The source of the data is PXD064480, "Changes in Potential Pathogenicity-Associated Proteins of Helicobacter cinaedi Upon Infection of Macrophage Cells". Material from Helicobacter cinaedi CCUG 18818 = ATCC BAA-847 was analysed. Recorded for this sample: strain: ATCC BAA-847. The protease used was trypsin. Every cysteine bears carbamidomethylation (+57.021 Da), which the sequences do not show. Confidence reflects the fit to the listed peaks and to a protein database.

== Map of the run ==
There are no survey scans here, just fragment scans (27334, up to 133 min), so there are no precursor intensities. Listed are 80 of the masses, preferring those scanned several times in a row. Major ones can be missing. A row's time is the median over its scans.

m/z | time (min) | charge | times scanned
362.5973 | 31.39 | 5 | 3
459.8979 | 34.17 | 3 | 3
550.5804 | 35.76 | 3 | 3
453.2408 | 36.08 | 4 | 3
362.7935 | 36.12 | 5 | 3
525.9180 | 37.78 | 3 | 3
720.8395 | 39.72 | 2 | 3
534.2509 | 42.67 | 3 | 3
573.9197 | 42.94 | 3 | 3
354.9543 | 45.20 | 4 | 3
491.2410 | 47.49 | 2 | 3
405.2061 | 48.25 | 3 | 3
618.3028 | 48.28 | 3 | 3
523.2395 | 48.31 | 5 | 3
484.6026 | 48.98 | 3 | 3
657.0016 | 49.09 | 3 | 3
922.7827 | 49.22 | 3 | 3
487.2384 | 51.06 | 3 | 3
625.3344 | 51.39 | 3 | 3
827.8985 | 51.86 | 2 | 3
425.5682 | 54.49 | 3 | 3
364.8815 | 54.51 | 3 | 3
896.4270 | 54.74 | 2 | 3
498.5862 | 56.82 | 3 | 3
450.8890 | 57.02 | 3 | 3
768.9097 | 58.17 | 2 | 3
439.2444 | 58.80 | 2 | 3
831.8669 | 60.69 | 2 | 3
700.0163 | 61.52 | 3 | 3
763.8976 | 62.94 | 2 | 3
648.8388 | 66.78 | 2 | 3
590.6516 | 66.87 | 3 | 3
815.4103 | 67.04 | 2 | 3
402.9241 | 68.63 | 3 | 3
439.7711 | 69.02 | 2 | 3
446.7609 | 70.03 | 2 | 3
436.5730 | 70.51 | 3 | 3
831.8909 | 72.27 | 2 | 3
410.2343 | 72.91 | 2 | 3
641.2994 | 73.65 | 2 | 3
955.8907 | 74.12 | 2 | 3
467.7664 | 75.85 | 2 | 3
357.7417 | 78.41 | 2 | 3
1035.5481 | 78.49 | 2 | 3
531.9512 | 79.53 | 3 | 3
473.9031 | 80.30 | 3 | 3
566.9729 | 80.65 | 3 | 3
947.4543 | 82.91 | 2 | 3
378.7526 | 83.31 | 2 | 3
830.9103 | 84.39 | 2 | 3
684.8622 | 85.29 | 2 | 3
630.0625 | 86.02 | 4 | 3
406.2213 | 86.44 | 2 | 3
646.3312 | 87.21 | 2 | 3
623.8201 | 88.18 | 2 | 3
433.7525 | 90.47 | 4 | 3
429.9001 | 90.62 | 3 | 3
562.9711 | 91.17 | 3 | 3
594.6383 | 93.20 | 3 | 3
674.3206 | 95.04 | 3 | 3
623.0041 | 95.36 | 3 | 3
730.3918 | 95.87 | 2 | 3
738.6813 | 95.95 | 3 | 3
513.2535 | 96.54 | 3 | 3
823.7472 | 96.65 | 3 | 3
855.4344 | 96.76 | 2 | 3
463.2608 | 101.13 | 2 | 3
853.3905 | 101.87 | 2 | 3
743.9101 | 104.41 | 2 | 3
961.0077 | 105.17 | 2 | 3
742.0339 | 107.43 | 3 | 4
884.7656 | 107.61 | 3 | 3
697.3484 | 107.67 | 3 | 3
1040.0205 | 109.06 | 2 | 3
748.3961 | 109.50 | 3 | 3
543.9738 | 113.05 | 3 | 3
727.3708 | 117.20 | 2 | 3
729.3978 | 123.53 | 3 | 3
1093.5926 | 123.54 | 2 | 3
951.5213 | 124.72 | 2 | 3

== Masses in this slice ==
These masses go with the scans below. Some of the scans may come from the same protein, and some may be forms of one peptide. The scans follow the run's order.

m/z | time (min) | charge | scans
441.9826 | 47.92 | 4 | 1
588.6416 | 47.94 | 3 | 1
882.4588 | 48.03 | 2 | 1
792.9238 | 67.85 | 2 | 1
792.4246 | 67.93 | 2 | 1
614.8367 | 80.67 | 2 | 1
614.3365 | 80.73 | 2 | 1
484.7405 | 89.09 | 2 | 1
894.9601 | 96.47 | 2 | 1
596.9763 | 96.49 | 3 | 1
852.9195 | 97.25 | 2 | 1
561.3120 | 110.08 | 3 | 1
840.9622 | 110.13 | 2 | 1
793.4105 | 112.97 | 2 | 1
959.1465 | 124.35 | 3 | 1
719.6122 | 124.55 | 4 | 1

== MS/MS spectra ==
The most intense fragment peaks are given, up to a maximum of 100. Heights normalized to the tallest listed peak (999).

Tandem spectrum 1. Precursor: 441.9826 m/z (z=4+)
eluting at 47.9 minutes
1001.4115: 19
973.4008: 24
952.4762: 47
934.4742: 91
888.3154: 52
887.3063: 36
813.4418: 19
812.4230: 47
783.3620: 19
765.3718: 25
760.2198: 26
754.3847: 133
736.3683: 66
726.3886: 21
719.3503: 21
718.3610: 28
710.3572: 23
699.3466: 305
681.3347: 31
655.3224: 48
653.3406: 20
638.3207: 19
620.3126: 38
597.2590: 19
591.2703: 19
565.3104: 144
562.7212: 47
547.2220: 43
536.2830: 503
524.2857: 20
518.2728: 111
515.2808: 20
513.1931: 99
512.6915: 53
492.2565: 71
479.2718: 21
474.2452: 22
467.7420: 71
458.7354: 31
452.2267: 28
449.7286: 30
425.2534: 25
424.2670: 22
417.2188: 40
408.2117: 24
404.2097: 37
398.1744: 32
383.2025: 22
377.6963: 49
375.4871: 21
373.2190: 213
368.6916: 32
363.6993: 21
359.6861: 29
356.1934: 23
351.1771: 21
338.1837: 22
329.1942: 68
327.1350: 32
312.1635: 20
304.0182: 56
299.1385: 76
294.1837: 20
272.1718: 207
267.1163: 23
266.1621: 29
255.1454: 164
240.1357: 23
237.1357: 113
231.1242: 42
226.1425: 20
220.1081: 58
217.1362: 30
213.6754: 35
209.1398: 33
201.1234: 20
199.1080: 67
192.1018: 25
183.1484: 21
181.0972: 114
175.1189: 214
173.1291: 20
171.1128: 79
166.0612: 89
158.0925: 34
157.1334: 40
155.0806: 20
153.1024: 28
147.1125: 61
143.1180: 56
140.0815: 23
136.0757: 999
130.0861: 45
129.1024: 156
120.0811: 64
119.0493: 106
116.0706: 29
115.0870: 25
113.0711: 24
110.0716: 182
Candidate: KHNVSSTPTLYYTPR isolated at M+1, probability 99%
Marked peaks:
immonium H: 110.0716
immonium Y: 136.0757
y1-NH3: 158.0925
int(TP-CO): 171.1128
y1: 175.1189
int(TP-H2O): 181.0972
int(TP): 199.1080
y2-NH3: 255.1454
b2: 266.1621
y2: 272.1718
int(YY-CO): 299.1385
int(YY): 327.1350
int(HNV): 351.1771
y3-NH3: 356.1934
b7-H2O++: 368.6916
y3: 373.2190
b7++: 377.6963
b8-H2O++: 417.2188
b9-H2O++: 467.7420
b4: 479.2718
y4-H2O: 518.2728
b10-H2O++: 524.2857
y4: 536.2830
int(PTLYY): 638.3207
b6: 653.3406
y5-H2O: 681.3347
y5: 699.3466
a7: 726.3886
b7-H2O: 736.3683
b7: 754.3847
y6: 812.4230
b9-H2O: 934.4742
b9: 952.4762

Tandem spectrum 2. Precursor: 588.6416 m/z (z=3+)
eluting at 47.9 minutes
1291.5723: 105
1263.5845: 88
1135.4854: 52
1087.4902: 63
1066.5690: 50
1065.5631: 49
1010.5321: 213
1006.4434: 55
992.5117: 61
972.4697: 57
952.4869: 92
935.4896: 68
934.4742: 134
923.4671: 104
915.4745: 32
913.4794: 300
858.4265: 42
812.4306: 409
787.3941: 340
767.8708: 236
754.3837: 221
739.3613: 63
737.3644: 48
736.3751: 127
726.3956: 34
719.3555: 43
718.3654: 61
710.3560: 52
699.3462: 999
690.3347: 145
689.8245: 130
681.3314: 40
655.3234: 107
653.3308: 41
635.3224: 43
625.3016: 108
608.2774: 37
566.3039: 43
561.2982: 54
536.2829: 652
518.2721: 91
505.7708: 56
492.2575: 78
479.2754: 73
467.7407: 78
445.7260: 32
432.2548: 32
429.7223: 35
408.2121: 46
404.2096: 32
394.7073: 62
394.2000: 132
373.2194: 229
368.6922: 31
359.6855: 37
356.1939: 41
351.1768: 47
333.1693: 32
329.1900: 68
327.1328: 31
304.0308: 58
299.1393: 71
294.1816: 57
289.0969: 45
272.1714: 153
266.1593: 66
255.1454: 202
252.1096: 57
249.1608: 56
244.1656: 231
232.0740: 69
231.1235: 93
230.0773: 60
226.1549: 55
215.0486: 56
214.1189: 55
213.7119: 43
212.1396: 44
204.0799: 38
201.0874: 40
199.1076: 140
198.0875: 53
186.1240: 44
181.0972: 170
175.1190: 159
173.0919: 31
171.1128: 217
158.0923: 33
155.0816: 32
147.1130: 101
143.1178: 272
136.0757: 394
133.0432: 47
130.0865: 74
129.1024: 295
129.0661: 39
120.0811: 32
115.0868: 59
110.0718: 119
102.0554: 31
Candidate: KHNVSSTPTLYYTPR, probability 99%
Marked peaks:
immonium H: 110.0718
immonium Y: 136.0757
y1-NH3: 158.0923
int(TP-CO): 171.1128
y1: 175.1190
int(TP-H2O): 181.0972
int(NV-CO): 186.1240
int(TP): 199.1076
int(NV): 214.1189
int(HN): 252.1096
y2-NH3: 255.1454
b2: 266.1593
y2: 272.1714
int(YY-CO): 299.1393
int(YY): 327.1328
int(HNV): 351.1768
y3-NH3: 356.1939
b7-H2O++: 368.6922
y3: 373.2194
b9-H2O++: 467.7407
b4: 479.2754
y8++: 505.7708
y4-H2O: 518.2721
y4: 536.2829
b5: 566.3039
b6-H2O: 635.3224
b6: 653.3308
y5-H2O: 681.3314
y5: 699.3462
b7-H2O: 736.3751
b7-NH3: 737.3644
int(PTLYYT): 739.3613
b7: 754.3837
y6: 812.4306
y7: 913.4794
b9-H2O: 934.4742
b9: 952.4869
y8-H2O: 992.5117
y8: 1010.5321
b10: 1065.5631
b10 M+1: 1066.5690

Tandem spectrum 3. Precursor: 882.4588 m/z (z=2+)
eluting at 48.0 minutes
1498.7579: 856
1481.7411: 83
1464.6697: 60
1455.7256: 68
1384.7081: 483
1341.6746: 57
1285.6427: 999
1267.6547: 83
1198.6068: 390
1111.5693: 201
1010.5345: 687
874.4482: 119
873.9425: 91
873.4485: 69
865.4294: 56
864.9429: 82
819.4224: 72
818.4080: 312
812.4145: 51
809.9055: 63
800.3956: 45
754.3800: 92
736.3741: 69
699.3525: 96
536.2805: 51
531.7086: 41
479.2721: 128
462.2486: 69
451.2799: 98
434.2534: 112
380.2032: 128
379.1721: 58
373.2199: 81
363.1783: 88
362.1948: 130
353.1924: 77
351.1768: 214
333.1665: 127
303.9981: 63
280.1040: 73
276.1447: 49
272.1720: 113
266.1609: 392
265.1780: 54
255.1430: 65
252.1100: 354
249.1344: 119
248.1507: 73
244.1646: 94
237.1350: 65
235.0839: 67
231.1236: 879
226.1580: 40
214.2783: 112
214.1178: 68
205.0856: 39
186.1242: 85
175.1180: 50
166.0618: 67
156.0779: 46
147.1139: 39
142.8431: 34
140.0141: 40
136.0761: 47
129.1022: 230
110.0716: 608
Same neutral mass as scan 2, at another charge and at about the same time. The peaks in common include that scan's b7, y1, y2, y3, y4, y5, y6 and y8.
Candidate: KHNVSSTPTLYYTPR, probability 99%
Marked peaks:
immonium H: 110.0716
immonium Y: 136.0761
y1: 175.1180
int(NV-CO): 186.1242
int(NV): 214.1178
b2-H2O: 248.1507
b2-NH3: 249.1344
int(HN): 252.1100
y2-NH3: 255.1430
b2: 266.1609
y2: 272.1720
int(HNV): 351.1768
b3-H2O: 362.1948
b3-NH3: 363.1783
y3: 373.2199
b3: 380.2032
a4: 451.2799
b4-NH3: 462.2486
b4: 479.2721
y4: 536.2805
y5: 699.3525
b7-H2O: 736.3741
b7: 754.3800
y14-NH3++: 809.9055
y6: 812.4145
y14++: 818.4080
p-H2O++: 873.4485
p-NH3++: 873.9425
p-NH3++ M+1: 874.4482
y8: 1010.5345
y9: 1111.5693
y10: 1198.6068
y11: 1285.6427
y12: 1384.7081
y13-NH3: 1481.7411
y13: 1498.7579

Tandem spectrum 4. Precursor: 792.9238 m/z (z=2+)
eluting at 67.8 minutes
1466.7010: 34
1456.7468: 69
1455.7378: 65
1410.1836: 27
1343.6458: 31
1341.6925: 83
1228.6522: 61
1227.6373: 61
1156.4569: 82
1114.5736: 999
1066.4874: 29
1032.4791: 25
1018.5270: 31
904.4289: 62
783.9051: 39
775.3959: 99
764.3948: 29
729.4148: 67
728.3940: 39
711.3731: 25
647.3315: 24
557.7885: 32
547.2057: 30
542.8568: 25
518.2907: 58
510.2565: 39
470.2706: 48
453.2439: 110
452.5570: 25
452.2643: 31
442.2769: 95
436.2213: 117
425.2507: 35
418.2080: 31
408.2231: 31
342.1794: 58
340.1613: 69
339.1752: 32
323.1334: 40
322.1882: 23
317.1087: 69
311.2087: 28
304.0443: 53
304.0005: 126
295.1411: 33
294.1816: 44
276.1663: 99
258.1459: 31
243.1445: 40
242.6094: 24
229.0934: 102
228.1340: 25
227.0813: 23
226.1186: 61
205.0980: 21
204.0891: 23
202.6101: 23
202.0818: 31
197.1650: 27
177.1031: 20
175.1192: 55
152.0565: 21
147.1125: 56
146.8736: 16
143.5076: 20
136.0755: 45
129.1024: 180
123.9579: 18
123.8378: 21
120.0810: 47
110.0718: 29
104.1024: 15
Candidate: KNNLPLEQELETR isolated at M+1, probability 99%
Marked peaks:
y1: 175.1192
b2-NH3: 226.1186
int(NL): 228.1340
int(NN): 229.0934
b2: 243.1445
y2: 276.1663
b3-H2O: 339.1752
b3-NH3: 340.1613
a4: 442.2769
b4-H2O: 452.2643
b4-NH3: 453.2439
b4: 470.2706
y4: 518.2907
y9++: 557.7885
y5: 647.3315
y6: 775.3959
p-NH3++: 783.9051
y7: 904.4289
y9: 1114.5736
y10: 1227.6373
y11: 1341.6925
y12: 1455.7378
y12 M+1: 1456.7468

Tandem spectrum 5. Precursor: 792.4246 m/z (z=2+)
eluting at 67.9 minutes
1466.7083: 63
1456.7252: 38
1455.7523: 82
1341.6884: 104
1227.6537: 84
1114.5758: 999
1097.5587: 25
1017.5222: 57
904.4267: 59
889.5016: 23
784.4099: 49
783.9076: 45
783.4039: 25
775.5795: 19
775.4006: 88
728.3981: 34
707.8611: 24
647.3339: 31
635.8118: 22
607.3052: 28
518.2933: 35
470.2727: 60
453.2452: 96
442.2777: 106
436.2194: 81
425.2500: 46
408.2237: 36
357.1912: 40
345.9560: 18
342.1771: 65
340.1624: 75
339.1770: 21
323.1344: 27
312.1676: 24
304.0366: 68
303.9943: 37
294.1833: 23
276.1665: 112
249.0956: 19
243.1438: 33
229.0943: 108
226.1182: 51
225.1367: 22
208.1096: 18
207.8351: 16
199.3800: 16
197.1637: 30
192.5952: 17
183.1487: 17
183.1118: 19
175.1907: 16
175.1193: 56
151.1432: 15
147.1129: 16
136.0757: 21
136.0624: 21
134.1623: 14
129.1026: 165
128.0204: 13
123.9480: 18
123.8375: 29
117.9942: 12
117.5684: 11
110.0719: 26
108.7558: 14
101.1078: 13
Candidate: KNNLPLEQELETR, probability 99%
Marked peaks:
a1: 101.1078
y1: 175.1193
b2-H2O: 225.1367
b2-NH3: 226.1182
int(NN): 229.0943
b2: 243.1438
y2: 276.1665
b3-H2O: 339.1770
b3-NH3: 340.1624
int(NNL): 342.1771
b3: 357.1912
a4: 442.2777
b4-NH3: 453.2452
b4: 470.2727
y4: 518.2933
y5: 647.3339
y6: 775.4006
p-H2O++: 783.4039
p-NH3++: 783.9076
p-NH3++ M+1: 784.4099
y7: 904.4267
y8: 1017.5222
y9-NH3: 1097.5587
y9: 1114.5758
y10: 1227.6537
y11: 1341.6884
y12: 1455.7523

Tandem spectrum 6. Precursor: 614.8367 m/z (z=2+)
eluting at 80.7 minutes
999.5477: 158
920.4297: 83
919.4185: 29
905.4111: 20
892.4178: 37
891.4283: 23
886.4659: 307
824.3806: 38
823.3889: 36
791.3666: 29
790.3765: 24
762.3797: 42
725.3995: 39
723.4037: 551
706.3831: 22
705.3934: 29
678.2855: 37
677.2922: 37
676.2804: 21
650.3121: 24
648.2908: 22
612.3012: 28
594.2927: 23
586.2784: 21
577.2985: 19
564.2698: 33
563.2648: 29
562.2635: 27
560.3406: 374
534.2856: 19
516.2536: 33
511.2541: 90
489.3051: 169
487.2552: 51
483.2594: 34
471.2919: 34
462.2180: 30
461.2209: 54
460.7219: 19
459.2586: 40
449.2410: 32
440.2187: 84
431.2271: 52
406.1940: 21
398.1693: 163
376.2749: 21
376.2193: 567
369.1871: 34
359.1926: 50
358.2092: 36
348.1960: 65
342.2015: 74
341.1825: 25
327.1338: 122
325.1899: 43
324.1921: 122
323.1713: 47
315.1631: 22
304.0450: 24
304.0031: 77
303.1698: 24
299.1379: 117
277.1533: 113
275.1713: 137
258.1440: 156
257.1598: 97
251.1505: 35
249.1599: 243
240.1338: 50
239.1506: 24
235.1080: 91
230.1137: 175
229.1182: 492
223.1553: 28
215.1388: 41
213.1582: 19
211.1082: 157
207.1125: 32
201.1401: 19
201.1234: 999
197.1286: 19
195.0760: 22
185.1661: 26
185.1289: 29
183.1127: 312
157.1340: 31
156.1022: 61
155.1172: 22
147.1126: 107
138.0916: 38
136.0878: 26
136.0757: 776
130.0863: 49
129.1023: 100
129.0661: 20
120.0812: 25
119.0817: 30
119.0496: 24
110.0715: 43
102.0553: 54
Candidate: EVLYYAITQK isolated at M+1, probability 99%
Marked peaks:
a1: 102.0553
y1-H2O: 129.1023
y1-NH3: 130.0863
immonium Y: 136.0757
y1: 147.1126
int(AI-CO): 157.1340
int(AI): 185.1289
int(VL-CO): 185.1661
int(IT-H2O): 197.1286
a2: 201.1234
int(YA-CO): 207.1125
b2-H2O: 211.1082
int(VL): 213.1582
int(IT): 215.1388
b2: 229.1182
int(TQ): 230.1137
int(YA): 235.1080
int(LY-CO): 249.1599
y2-H2O: 257.1598
y2-NH3: 258.1440
y2: 275.1713
int(LY): 277.1533
int(YY-CO): 299.1379
b3-H2O: 324.1921
int(YY): 327.1338
b3: 342.2015
y3-H2O: 358.2092
y3-NH3: 359.1926
y3: 376.2193
int(YYA): 398.1693
int(LYY): 440.2187
int(YAIT): 449.2410
y4-H2O: 471.2919
b4-H2O: 487.2552
y4: 489.3051
int(LYYA): 511.2541
y5: 560.3406
b5-H2O: 650.3121
y6-H2O: 705.3934
y6-NH3: 706.3831
y6: 723.4037
y7: 886.4659
y8: 999.5477

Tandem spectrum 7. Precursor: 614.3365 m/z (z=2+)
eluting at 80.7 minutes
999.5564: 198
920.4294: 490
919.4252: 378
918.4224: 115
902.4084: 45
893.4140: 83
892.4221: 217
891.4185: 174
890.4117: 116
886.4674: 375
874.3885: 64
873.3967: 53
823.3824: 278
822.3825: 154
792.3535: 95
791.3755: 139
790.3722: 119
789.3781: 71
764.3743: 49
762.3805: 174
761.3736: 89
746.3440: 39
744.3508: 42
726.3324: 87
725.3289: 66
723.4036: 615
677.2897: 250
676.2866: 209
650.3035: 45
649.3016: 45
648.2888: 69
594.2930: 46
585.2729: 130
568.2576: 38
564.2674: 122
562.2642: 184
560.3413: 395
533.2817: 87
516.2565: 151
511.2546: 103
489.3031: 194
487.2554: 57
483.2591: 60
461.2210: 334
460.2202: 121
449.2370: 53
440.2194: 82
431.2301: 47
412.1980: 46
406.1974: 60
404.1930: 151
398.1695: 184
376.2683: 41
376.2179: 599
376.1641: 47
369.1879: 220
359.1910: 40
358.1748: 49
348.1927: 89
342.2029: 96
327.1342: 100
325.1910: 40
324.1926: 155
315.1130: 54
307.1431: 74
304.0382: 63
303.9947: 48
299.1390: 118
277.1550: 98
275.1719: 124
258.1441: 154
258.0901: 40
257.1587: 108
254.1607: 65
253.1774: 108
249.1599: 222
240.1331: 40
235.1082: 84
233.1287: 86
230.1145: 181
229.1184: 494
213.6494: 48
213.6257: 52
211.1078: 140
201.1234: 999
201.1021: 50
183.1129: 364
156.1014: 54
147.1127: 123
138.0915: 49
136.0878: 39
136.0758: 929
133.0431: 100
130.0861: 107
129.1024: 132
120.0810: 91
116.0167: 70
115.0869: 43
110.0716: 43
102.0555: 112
Candidate: EVLYYAITQK, probability 99%
Marked peaks:
a1: 102.0555
y1-H2O: 129.1024
y1-NH3: 130.0861
immonium Y: 136.0758
y1: 147.1127
a2: 201.1234
b2-H2O: 211.1078
b2: 229.1184
y2-H2O: 257.1587
y2-NH3: 258.1441
y2: 275.1719
b3-H2O: 324.1926
b3: 342.2029
int(YAI): 348.1927
y3-NH3: 359.1910
y3: 376.2179
int(YYA): 398.1695
int(LYY): 440.2194
int(YAIT): 449.2370
b4-H2O: 487.2554
y4: 489.3031
int(LYYA): 511.2546
y5: 560.3413
y6: 723.4036
y7: 886.4674
y8: 999.5564

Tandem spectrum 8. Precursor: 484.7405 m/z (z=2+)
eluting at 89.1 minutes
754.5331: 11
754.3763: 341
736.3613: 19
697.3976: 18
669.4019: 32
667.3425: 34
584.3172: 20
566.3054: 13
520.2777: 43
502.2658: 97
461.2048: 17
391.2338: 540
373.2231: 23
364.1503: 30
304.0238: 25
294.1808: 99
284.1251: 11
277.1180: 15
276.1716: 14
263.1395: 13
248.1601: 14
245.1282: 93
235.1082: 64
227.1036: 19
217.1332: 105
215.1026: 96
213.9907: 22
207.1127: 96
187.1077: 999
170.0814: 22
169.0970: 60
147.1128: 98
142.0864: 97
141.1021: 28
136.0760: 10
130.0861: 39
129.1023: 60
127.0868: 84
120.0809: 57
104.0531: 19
Candidate: DVSFEPFK, probability 99%
Marked peaks:
immonium F: 120.0809
y1-H2O: 129.1023
y1-NH3: 130.0861
y1: 147.1128
a2: 187.1077
int(SF-CO): 207.1127
b2: 215.1026
int(PF-CO): 217.1332
int(EP): 227.1036
int(SF): 235.1082
int(PF): 245.1282
y2-H2O: 276.1716
int(FE): 277.1180
b3-H2O: 284.1251
y2: 294.1808
int(SFE): 364.1503
y3-H2O: 373.2231
y3: 391.2338
int(SFEP): 461.2048
y4-H2O: 502.2658
y4: 520.2777
y5: 667.3425
y6-H2O: 736.3613
y6: 754.3763

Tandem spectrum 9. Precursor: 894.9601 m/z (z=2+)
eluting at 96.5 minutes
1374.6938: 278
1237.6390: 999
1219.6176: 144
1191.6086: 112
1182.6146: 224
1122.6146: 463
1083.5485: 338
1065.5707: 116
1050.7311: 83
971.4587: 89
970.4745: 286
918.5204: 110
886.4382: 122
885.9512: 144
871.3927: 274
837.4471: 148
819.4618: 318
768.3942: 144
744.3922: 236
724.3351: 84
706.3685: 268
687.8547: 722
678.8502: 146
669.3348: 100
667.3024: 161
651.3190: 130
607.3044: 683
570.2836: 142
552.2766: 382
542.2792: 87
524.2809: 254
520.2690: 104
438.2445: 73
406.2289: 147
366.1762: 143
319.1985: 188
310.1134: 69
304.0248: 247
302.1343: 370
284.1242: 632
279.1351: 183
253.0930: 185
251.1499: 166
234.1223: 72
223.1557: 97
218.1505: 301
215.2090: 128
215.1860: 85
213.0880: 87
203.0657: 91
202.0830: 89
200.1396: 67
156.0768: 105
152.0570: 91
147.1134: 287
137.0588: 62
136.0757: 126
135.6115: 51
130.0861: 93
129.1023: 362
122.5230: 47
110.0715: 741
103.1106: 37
Candidate: DSVLHN[Deamidated]GFVLVSNSTAK, probability 99%
Marked peaks:
immonium H: 110.0715
y1-H2O: 129.1023
y1-NH3: 130.0861
y1: 147.1134
y2-H2O: 200.1396
int(SN): 202.0830
b2: 203.0657
y2: 218.1505
int(LH-CO): 223.1557
int(LH): 251.1499
int(HN[Deamidated]): 253.0930
b3-H2O: 284.1242
b3: 302.1343
int(HN[Deamidated]G): 310.1134
y3: 319.1985
int(LHN[Deamidated]): 366.1762
y4: 406.2289
y5: 520.2690
a5: 524.2809
b10++: 542.2792
b5: 552.2766
y6: 607.3044
b6: 667.3024
y13-H2O++: 678.8502
y13++: 687.8547
y7: 706.3685
b7: 724.3351
y14++: 744.3922
y8: 819.4618
y16++: 837.4471
b8: 871.3927
p-H2O++: 885.9512
p-NH3++: 886.4382
y9: 918.5204
b9: 970.4745
b10: 1083.5485
y11: 1122.6146
b11: 1182.6146
y12-H2O: 1219.6176
y12: 1237.6390
y13: 1374.6938

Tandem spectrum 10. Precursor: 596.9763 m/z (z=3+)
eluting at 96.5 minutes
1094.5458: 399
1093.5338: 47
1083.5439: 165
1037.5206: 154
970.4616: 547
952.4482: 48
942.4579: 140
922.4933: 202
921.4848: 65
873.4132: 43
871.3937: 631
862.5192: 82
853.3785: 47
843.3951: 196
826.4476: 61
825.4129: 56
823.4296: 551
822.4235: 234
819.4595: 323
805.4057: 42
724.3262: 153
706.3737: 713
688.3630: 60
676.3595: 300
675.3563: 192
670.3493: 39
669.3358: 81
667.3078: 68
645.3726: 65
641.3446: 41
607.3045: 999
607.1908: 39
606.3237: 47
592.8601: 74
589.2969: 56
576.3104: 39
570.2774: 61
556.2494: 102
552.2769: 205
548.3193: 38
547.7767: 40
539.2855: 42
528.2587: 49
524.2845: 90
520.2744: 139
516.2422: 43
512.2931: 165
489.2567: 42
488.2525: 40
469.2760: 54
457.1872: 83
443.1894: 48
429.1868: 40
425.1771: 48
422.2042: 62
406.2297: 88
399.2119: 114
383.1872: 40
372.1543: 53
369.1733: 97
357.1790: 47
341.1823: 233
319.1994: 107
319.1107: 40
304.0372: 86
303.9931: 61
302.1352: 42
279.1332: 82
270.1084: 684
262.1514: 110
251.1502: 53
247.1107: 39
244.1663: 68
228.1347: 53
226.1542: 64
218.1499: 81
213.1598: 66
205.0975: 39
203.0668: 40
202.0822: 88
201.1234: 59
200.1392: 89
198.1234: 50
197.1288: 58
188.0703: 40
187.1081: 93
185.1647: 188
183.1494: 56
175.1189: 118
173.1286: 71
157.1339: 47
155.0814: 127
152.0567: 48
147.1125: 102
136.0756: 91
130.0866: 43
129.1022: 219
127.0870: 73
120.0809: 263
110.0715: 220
The same neutral mass as scan 9, at another charge and at about the same time. Shared peaks include scan 9's y1, y2, y3, y4, y5, y6, y7 and y8.
Candidate: DSVLHN[Deamidated]GFVLVSNSTAK, probability 98%
Marked peaks:
immonium H: 110.0715
immonium F: 120.0809
y1-H2O: 129.1022
y1-NH3: 130.0866
y1: 147.1125
int(VL-CO): 185.1647
int(SV): 187.1081
y2-H2O: 200.1392
y2-NH3: 201.1234
int(SN): 202.0822
b2: 203.0668
int(GF): 205.0975
int(VL): 213.1598
y2: 218.1499
int(LH): 251.1502
b3: 302.1352
y3: 319.1994
y4: 406.2297
y5: 520.2744
a5: 524.2845
b5: 552.2769
y6-H2O: 589.2969
y6: 607.3045
b6: 667.3078
y7-H2O: 688.3630
y7: 706.3737
b7: 724.3262
y8: 819.4595
a8: 843.3951
b8-H2O: 853.3785
b8: 871.3937
b9-H2O: 952.4482
b9: 970.4616
b10: 1083.5439

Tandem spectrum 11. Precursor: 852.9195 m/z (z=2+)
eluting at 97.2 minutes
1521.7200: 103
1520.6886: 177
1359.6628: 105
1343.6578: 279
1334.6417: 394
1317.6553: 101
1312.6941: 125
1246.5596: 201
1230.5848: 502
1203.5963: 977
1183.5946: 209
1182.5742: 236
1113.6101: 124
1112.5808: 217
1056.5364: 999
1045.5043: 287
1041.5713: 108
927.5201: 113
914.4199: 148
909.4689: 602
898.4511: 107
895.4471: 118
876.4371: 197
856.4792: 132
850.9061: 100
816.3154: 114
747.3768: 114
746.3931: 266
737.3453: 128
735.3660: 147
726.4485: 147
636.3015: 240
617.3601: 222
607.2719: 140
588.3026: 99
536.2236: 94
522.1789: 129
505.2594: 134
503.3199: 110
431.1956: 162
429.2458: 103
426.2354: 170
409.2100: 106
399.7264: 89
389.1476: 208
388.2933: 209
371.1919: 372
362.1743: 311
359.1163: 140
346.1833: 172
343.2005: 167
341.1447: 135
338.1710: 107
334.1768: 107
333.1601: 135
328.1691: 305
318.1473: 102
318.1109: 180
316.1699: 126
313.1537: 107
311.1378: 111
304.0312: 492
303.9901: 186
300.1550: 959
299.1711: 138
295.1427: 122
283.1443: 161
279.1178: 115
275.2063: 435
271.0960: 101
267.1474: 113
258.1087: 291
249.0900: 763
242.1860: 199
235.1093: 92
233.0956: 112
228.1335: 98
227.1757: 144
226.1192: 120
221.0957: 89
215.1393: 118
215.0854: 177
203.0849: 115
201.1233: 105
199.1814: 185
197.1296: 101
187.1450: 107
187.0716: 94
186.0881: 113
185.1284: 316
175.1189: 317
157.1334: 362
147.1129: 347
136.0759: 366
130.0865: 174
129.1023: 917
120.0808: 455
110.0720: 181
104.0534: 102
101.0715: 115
Candidate: LADAMFFYENDLKK, probability 99%
Marked peaks:
immonium M: 104.0534
immonium F: 120.0808
y1-H2O: 129.1023
y1-NH3: 130.0865
immonium Y: 136.0759
y1: 147.1129
a2: 157.1334
b2: 185.1284
int(ADA): 258.1087
y2: 275.2063
b3: 300.1550
int(DAM): 318.1109
int(END): 359.1163
b4: 371.1919
y3: 388.2933
int(ADAM): 389.1476
y4: 503.3199
int(YEND): 522.1789
y5: 617.3601
y6: 746.3931
y7: 909.4689
y8: 1056.5364
y9: 1203.5963
y10: 1334.6417
y12: 1520.6886

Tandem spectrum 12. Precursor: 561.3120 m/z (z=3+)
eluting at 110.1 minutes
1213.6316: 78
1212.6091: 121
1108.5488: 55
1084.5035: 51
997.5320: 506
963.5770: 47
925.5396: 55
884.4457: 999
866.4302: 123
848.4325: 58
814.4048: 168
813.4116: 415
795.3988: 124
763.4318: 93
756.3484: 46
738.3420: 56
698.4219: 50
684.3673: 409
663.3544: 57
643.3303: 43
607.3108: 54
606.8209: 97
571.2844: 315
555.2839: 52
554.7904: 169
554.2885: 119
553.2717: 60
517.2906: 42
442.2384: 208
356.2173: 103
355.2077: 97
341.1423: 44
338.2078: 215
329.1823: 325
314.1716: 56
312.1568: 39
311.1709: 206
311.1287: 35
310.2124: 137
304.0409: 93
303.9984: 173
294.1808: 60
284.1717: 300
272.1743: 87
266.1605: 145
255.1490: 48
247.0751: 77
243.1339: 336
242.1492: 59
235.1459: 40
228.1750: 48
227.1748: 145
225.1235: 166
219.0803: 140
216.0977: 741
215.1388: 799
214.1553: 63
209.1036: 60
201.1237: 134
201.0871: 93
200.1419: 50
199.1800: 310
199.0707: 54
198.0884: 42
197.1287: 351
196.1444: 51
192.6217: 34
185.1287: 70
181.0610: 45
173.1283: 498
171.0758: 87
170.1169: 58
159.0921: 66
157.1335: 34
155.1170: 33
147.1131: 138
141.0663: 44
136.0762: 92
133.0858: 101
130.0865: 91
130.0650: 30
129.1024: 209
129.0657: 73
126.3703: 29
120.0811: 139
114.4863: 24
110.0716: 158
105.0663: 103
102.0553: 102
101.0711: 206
Candidate: ELILSQIAELESAHK isolated at M+1, probability 99%
Marked peaks:
immonium Q: 101.0711
a1: 102.0553
immonium H: 110.0716
y1-H2O: 129.1024
y1-NH3: 130.0865
y1: 147.1131
int(IA-CO): 157.1335
int(LS-CO): 173.1283
int(IA): 185.1287
int(SQ-H2O): 198.0884
int(LI-CO): 199.1800
int(AE): 201.0871
int(LS): 201.1237
int(AH): 209.1036
int(QI-CO): 214.1553
a2: 215.1388
int(SQ): 216.0977
b2-H2O: 225.1235
int(LI): 227.1748
int(QI): 242.1492
b2: 243.1339
y2-H2O: 266.1605
y2: 284.1717
int(LSQ-H2O): 311.1709
int(IAE): 314.1716
int(LSQ): 329.1823
b3-H2O: 338.2078
y3: 355.2077
b3: 356.2173
y4: 442.2384
y5-H2O: 553.2717
y10-H2O++: 554.2885
y10-NH3++: 554.7904
y5: 571.2844
y11++: 606.8209
y12++: 663.3544
y6: 684.3673
y7-H2O: 795.3988
y7: 813.4116
y8-H2O: 866.4302
y8: 884.4457
y9: 997.5320
y10-NH3: 1108.5488
y11: 1212.6091

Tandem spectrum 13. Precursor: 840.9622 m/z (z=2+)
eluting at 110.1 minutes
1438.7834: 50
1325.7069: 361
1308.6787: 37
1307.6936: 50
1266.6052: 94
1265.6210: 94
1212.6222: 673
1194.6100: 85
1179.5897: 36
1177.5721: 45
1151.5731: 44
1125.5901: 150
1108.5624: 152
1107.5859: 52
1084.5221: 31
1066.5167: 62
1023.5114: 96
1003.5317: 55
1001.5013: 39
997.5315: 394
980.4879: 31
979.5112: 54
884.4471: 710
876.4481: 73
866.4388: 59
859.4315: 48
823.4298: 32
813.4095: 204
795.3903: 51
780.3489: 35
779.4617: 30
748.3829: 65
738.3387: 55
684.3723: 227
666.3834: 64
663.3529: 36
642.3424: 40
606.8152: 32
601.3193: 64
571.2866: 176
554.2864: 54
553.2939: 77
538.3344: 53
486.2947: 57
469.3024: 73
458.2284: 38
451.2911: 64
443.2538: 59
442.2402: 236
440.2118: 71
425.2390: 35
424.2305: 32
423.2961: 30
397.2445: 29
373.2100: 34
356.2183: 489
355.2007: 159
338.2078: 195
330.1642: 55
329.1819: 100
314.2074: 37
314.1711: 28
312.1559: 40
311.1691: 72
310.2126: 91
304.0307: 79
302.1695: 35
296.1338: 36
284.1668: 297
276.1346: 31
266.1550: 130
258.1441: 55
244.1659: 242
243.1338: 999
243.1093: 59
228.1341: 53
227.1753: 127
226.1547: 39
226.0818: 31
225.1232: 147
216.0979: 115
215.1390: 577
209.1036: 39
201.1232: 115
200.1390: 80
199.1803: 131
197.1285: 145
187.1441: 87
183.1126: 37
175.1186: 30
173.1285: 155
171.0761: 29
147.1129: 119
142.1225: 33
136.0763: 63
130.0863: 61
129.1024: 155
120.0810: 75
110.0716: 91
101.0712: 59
Candidate: ELILSQIAELESAHK, probability 99%
Marked peaks:
immonium Q: 101.0712
immonium H: 110.0716
y1-H2O: 129.1024
y1-NH3: 130.0863
y1: 147.1129
int(LS-CO): 173.1285
int(LS-H2O): 183.1126
int(LI-CO): 199.1803
int(LS): 201.1232
int(AH): 209.1036
a2: 215.1390
int(SQ): 216.0979
b2-H2O: 225.1232
int(LI): 227.1753
b2: 243.1338
int(SAH): 296.1338
int(LSQ-H2O): 311.1691
int(LES-H2O): 312.1559
int(IAE): 314.1711
int(ILS): 314.2074
int(LSQ): 329.1819
int(LES): 330.1642
b3-H2O: 338.2078
b3: 356.2183
y4-H2O: 424.2305
y4: 442.2402
b4-H2O: 451.2911
b4: 469.3024
y5: 571.2866
y11++: 606.8152
y12++: 663.3529
b6-H2O: 666.3834
y6: 684.3723
b7-H2O: 779.4617
y7: 813.4095
y8-H2O: 866.4388
y8: 884.4471
y9: 997.5315
y10-H2O: 1107.5859
y10-NH3: 1108.5624
y10: 1125.5901
y11-H2O: 1194.6100
y11: 1212.6222
y12-H2O: 1307.6936
y12: 1325.7069
y13: 1438.7834
Another precursor seems to contribute: ITSINQFQFDIEPK/2 at m/z 840.44, with y2 244.1659, b3 302.1695, y3 373.2100, y4 486.2947, y5 601.3193, y6 748.3829, y7 876.4481, y8 1023.5114, y9 1151.5731, y10 1265.6210

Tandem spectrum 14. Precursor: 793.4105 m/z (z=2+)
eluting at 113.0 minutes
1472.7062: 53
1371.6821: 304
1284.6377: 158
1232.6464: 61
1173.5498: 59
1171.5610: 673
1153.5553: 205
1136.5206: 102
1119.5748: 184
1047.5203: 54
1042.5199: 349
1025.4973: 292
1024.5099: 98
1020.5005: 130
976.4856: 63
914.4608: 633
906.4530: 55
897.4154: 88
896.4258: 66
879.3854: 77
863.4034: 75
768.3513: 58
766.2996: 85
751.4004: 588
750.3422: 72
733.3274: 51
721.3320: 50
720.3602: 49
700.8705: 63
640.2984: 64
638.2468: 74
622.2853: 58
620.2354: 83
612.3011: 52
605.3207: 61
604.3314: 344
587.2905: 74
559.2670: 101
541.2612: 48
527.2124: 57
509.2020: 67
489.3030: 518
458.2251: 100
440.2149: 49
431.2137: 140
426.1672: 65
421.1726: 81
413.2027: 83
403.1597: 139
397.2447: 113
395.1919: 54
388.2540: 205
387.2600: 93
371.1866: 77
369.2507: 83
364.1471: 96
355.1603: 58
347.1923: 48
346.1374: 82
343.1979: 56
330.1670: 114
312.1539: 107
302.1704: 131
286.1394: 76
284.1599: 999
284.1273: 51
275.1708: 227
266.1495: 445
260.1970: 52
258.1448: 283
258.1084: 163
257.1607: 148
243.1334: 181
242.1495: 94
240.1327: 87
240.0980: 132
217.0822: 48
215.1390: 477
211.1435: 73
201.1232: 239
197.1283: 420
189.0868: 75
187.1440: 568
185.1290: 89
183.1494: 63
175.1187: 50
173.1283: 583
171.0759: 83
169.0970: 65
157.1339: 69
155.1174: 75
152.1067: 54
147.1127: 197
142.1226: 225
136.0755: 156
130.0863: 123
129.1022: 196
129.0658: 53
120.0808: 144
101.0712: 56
Candidate: ITSIEQYFDTLQK, probability 99%
Marked peaks:
immonium Q: 101.0712
immonium F: 120.0808
y1-H2O: 129.1022
y1-NH3: 130.0863
immonium Y: 136.0755
y1: 147.1127
int(TS-H2O): 171.0759
int(SI-CO): 173.1283
a2: 187.1440
int(TS): 189.0868
b2-H2O: 197.1283
int(SI): 201.1232
b2: 215.1390
int(DT): 217.0822
int(EQ-H2O): 240.0980
int(LQ): 242.1495
int(IE): 243.1334
y2-H2O: 257.1607
int(EQ): 258.1084
y2-NH3: 258.1448
y2: 275.1708
b3-H2O: 284.1599
b3: 302.1704
int(SIE-H2O): 312.1539
int(SIE): 330.1670
int(TLQ): 343.1979
int(FDT-H2O): 346.1374
int(FDT): 364.1471
y3: 388.2540
b4-H2O: 397.2447
int(EQY-H2O): 403.1597
int(EQY): 421.1726
int(YFD): 426.1672
int(TSIE): 431.2137
int(SIEQ): 458.2251
y4: 489.3030
int(YFDT): 527.2124
y5: 604.3314
y6: 751.4004
y7: 914.4608
y8-H2O: 1024.5099
y8-NH3: 1025.4973
y8: 1042.5199
y9-H2O: 1153.5553
y9: 1171.5610
y10: 1284.6377
y11: 1371.6821

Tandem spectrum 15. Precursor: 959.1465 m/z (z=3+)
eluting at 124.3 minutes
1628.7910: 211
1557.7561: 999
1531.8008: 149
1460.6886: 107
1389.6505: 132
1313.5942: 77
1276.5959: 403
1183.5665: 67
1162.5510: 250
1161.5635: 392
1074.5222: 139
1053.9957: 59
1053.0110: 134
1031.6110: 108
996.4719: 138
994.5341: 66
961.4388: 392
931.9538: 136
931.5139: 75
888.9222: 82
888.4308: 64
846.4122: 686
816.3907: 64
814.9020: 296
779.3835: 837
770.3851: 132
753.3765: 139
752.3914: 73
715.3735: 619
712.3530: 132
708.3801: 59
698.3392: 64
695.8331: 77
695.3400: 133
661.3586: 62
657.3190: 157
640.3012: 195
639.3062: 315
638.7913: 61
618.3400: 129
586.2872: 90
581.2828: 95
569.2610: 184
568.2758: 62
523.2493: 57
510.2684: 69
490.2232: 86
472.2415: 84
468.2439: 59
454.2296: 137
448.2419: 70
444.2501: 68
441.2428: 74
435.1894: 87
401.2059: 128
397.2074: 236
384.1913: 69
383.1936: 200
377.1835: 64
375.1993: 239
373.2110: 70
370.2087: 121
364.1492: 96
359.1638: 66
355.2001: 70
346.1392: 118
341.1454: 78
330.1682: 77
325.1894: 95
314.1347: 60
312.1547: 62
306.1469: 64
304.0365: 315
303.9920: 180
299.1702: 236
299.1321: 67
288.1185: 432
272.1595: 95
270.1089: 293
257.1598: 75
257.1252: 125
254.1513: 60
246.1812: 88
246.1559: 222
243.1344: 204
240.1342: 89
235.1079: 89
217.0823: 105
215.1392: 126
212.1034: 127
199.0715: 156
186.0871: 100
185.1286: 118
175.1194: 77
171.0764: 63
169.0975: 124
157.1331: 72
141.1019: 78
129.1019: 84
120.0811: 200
Candidate: ESALANALLESFAPALDSIDMPKDEAR isolated at M+1, probability 99%
Marked peaks:
immonium F: 120.0811
int(AP-CO): 141.1019
int(AL-CO): 157.1331
int(AP): 169.0975
y1: 175.1194
int(AL): 185.1286
int(AN): 186.0871
b2-H2O: 199.0715
int(LE-CO): 215.1392
b2: 217.0823
int(SF): 235.1079
int(APA): 240.1342
int(LE): 243.1344
y2: 246.1559
int(SAL-H2O): 254.1513
int(ANA): 257.1252
b3-H2O: 270.1089
int(SAL): 272.1595
b3: 288.1185
int(LAN): 299.1702
int(SFA): 306.1469
int(LES-H2O): 312.1547
int(LES): 330.1682
int(ESF-H2O): 346.1392
int(ESF): 364.1492
int(ALAN): 370.2087
a4: 373.2110
y3: 375.1993
b4-H2O: 383.1936
int(PALD): 397.2074
b4: 401.2059
int(ESFA): 435.1894
b5-H2O: 454.2296
b5: 472.2415
y4: 490.2232
b6-H2O: 568.2758
b6-NH3: 569.2610
y10++: 581.2828
b6: 586.2872
y11++: 638.7913
b7-H2O: 639.3062
b7-NH3: 640.3012
b7: 657.3190
y12++: 695.3400
y6-NH3: 698.3392
y6: 715.3735
b8-H2O: 752.3914
b8-NH3: 753.3765
y14-H2O++: 770.3851
y14++: 779.3835
y15++: 814.9020
y7: 846.4122
y16++: 888.4308
y17++: 931.9538
y8: 961.4388
b10-H2O: 994.5341
y18++: 996.4719
y19++: 1053.0110
y9: 1074.5222
y10: 1161.5635
y11: 1276.5959
y12: 1389.6505
y13: 1460.6886
y14: 1557.7561
y15: 1628.7910

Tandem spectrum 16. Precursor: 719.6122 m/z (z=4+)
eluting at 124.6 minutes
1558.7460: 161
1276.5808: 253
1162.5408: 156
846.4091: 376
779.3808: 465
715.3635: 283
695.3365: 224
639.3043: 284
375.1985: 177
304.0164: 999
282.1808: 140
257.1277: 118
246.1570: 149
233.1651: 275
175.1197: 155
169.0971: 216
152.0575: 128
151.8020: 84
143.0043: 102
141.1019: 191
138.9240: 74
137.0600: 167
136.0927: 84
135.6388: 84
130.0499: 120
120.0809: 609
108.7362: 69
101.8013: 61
Candidate: ESALANALLESFAPALDSIDMPKDEAR isolated at M+1, probability 90%
Marked peaks:
immonium F: 120.0809
int(AP-CO): 141.1019
int(AP): 169.0971
y1: 175.1197
y2: 246.1570
int(PAL): 282.1808
y3: 375.1985
b7-H2O: 639.3043
y12++: 695.3365
y6: 715.3635
y14++: 779.3808
y7: 846.4091
y11: 1276.5808

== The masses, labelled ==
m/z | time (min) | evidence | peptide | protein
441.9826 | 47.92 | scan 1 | KHNVSSTPTLYYTPR isolated at M+1 | glyS
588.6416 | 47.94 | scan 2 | KHNVSSTPTLYYTPR | glyS
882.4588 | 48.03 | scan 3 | KHNVSSTPTLYYTPR | glyS
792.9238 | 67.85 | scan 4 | KNNLPLEQELETR isolated at M+1 | glyS
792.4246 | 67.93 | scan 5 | KNNLPLEQELETR | glyS
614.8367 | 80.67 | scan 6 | EVLYYAITQK isolated at M+1 | glyS
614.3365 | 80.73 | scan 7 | EVLYYAITQK | glyS
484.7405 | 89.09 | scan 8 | DVSFEPFK | glyS
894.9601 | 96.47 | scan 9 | DSVLHN[Deamidated]GFVLVSNSTAK | glyS
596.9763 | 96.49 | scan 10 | DSVLHN[Deamidated]GFVLVSNSTAK | glyS
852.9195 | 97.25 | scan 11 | LADAMFFYENDLKK | glyS
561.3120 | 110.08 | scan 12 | ELILSQIAELESAHK isolated at M+1 | glyS
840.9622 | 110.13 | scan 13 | ELILSQIAELESAHK | glyS
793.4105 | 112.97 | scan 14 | ITSIEQYFDTLQK | glyS
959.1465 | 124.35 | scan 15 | ESALANALLESFAPALDSIDMPKDEAR isolated at M+1 | glyS
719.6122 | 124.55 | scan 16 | ESALANALLESFAPALDSIDMPKDEAR isolated at M+1 | glyS

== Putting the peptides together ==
- Scans 1, 2, 3, 4, 5, 6, 7, 8, 9, 10, 11, 12, 13, 14, 15 and 16: 9 peptides of Glycine--tRNA ligase beta subunit (glyS, A0AAI8MLD1). These scans cover residues 38-52, 100-112, 118-127, 197-217, 229-243, 298-314, 331-344 and 370-396 of its 696 residues.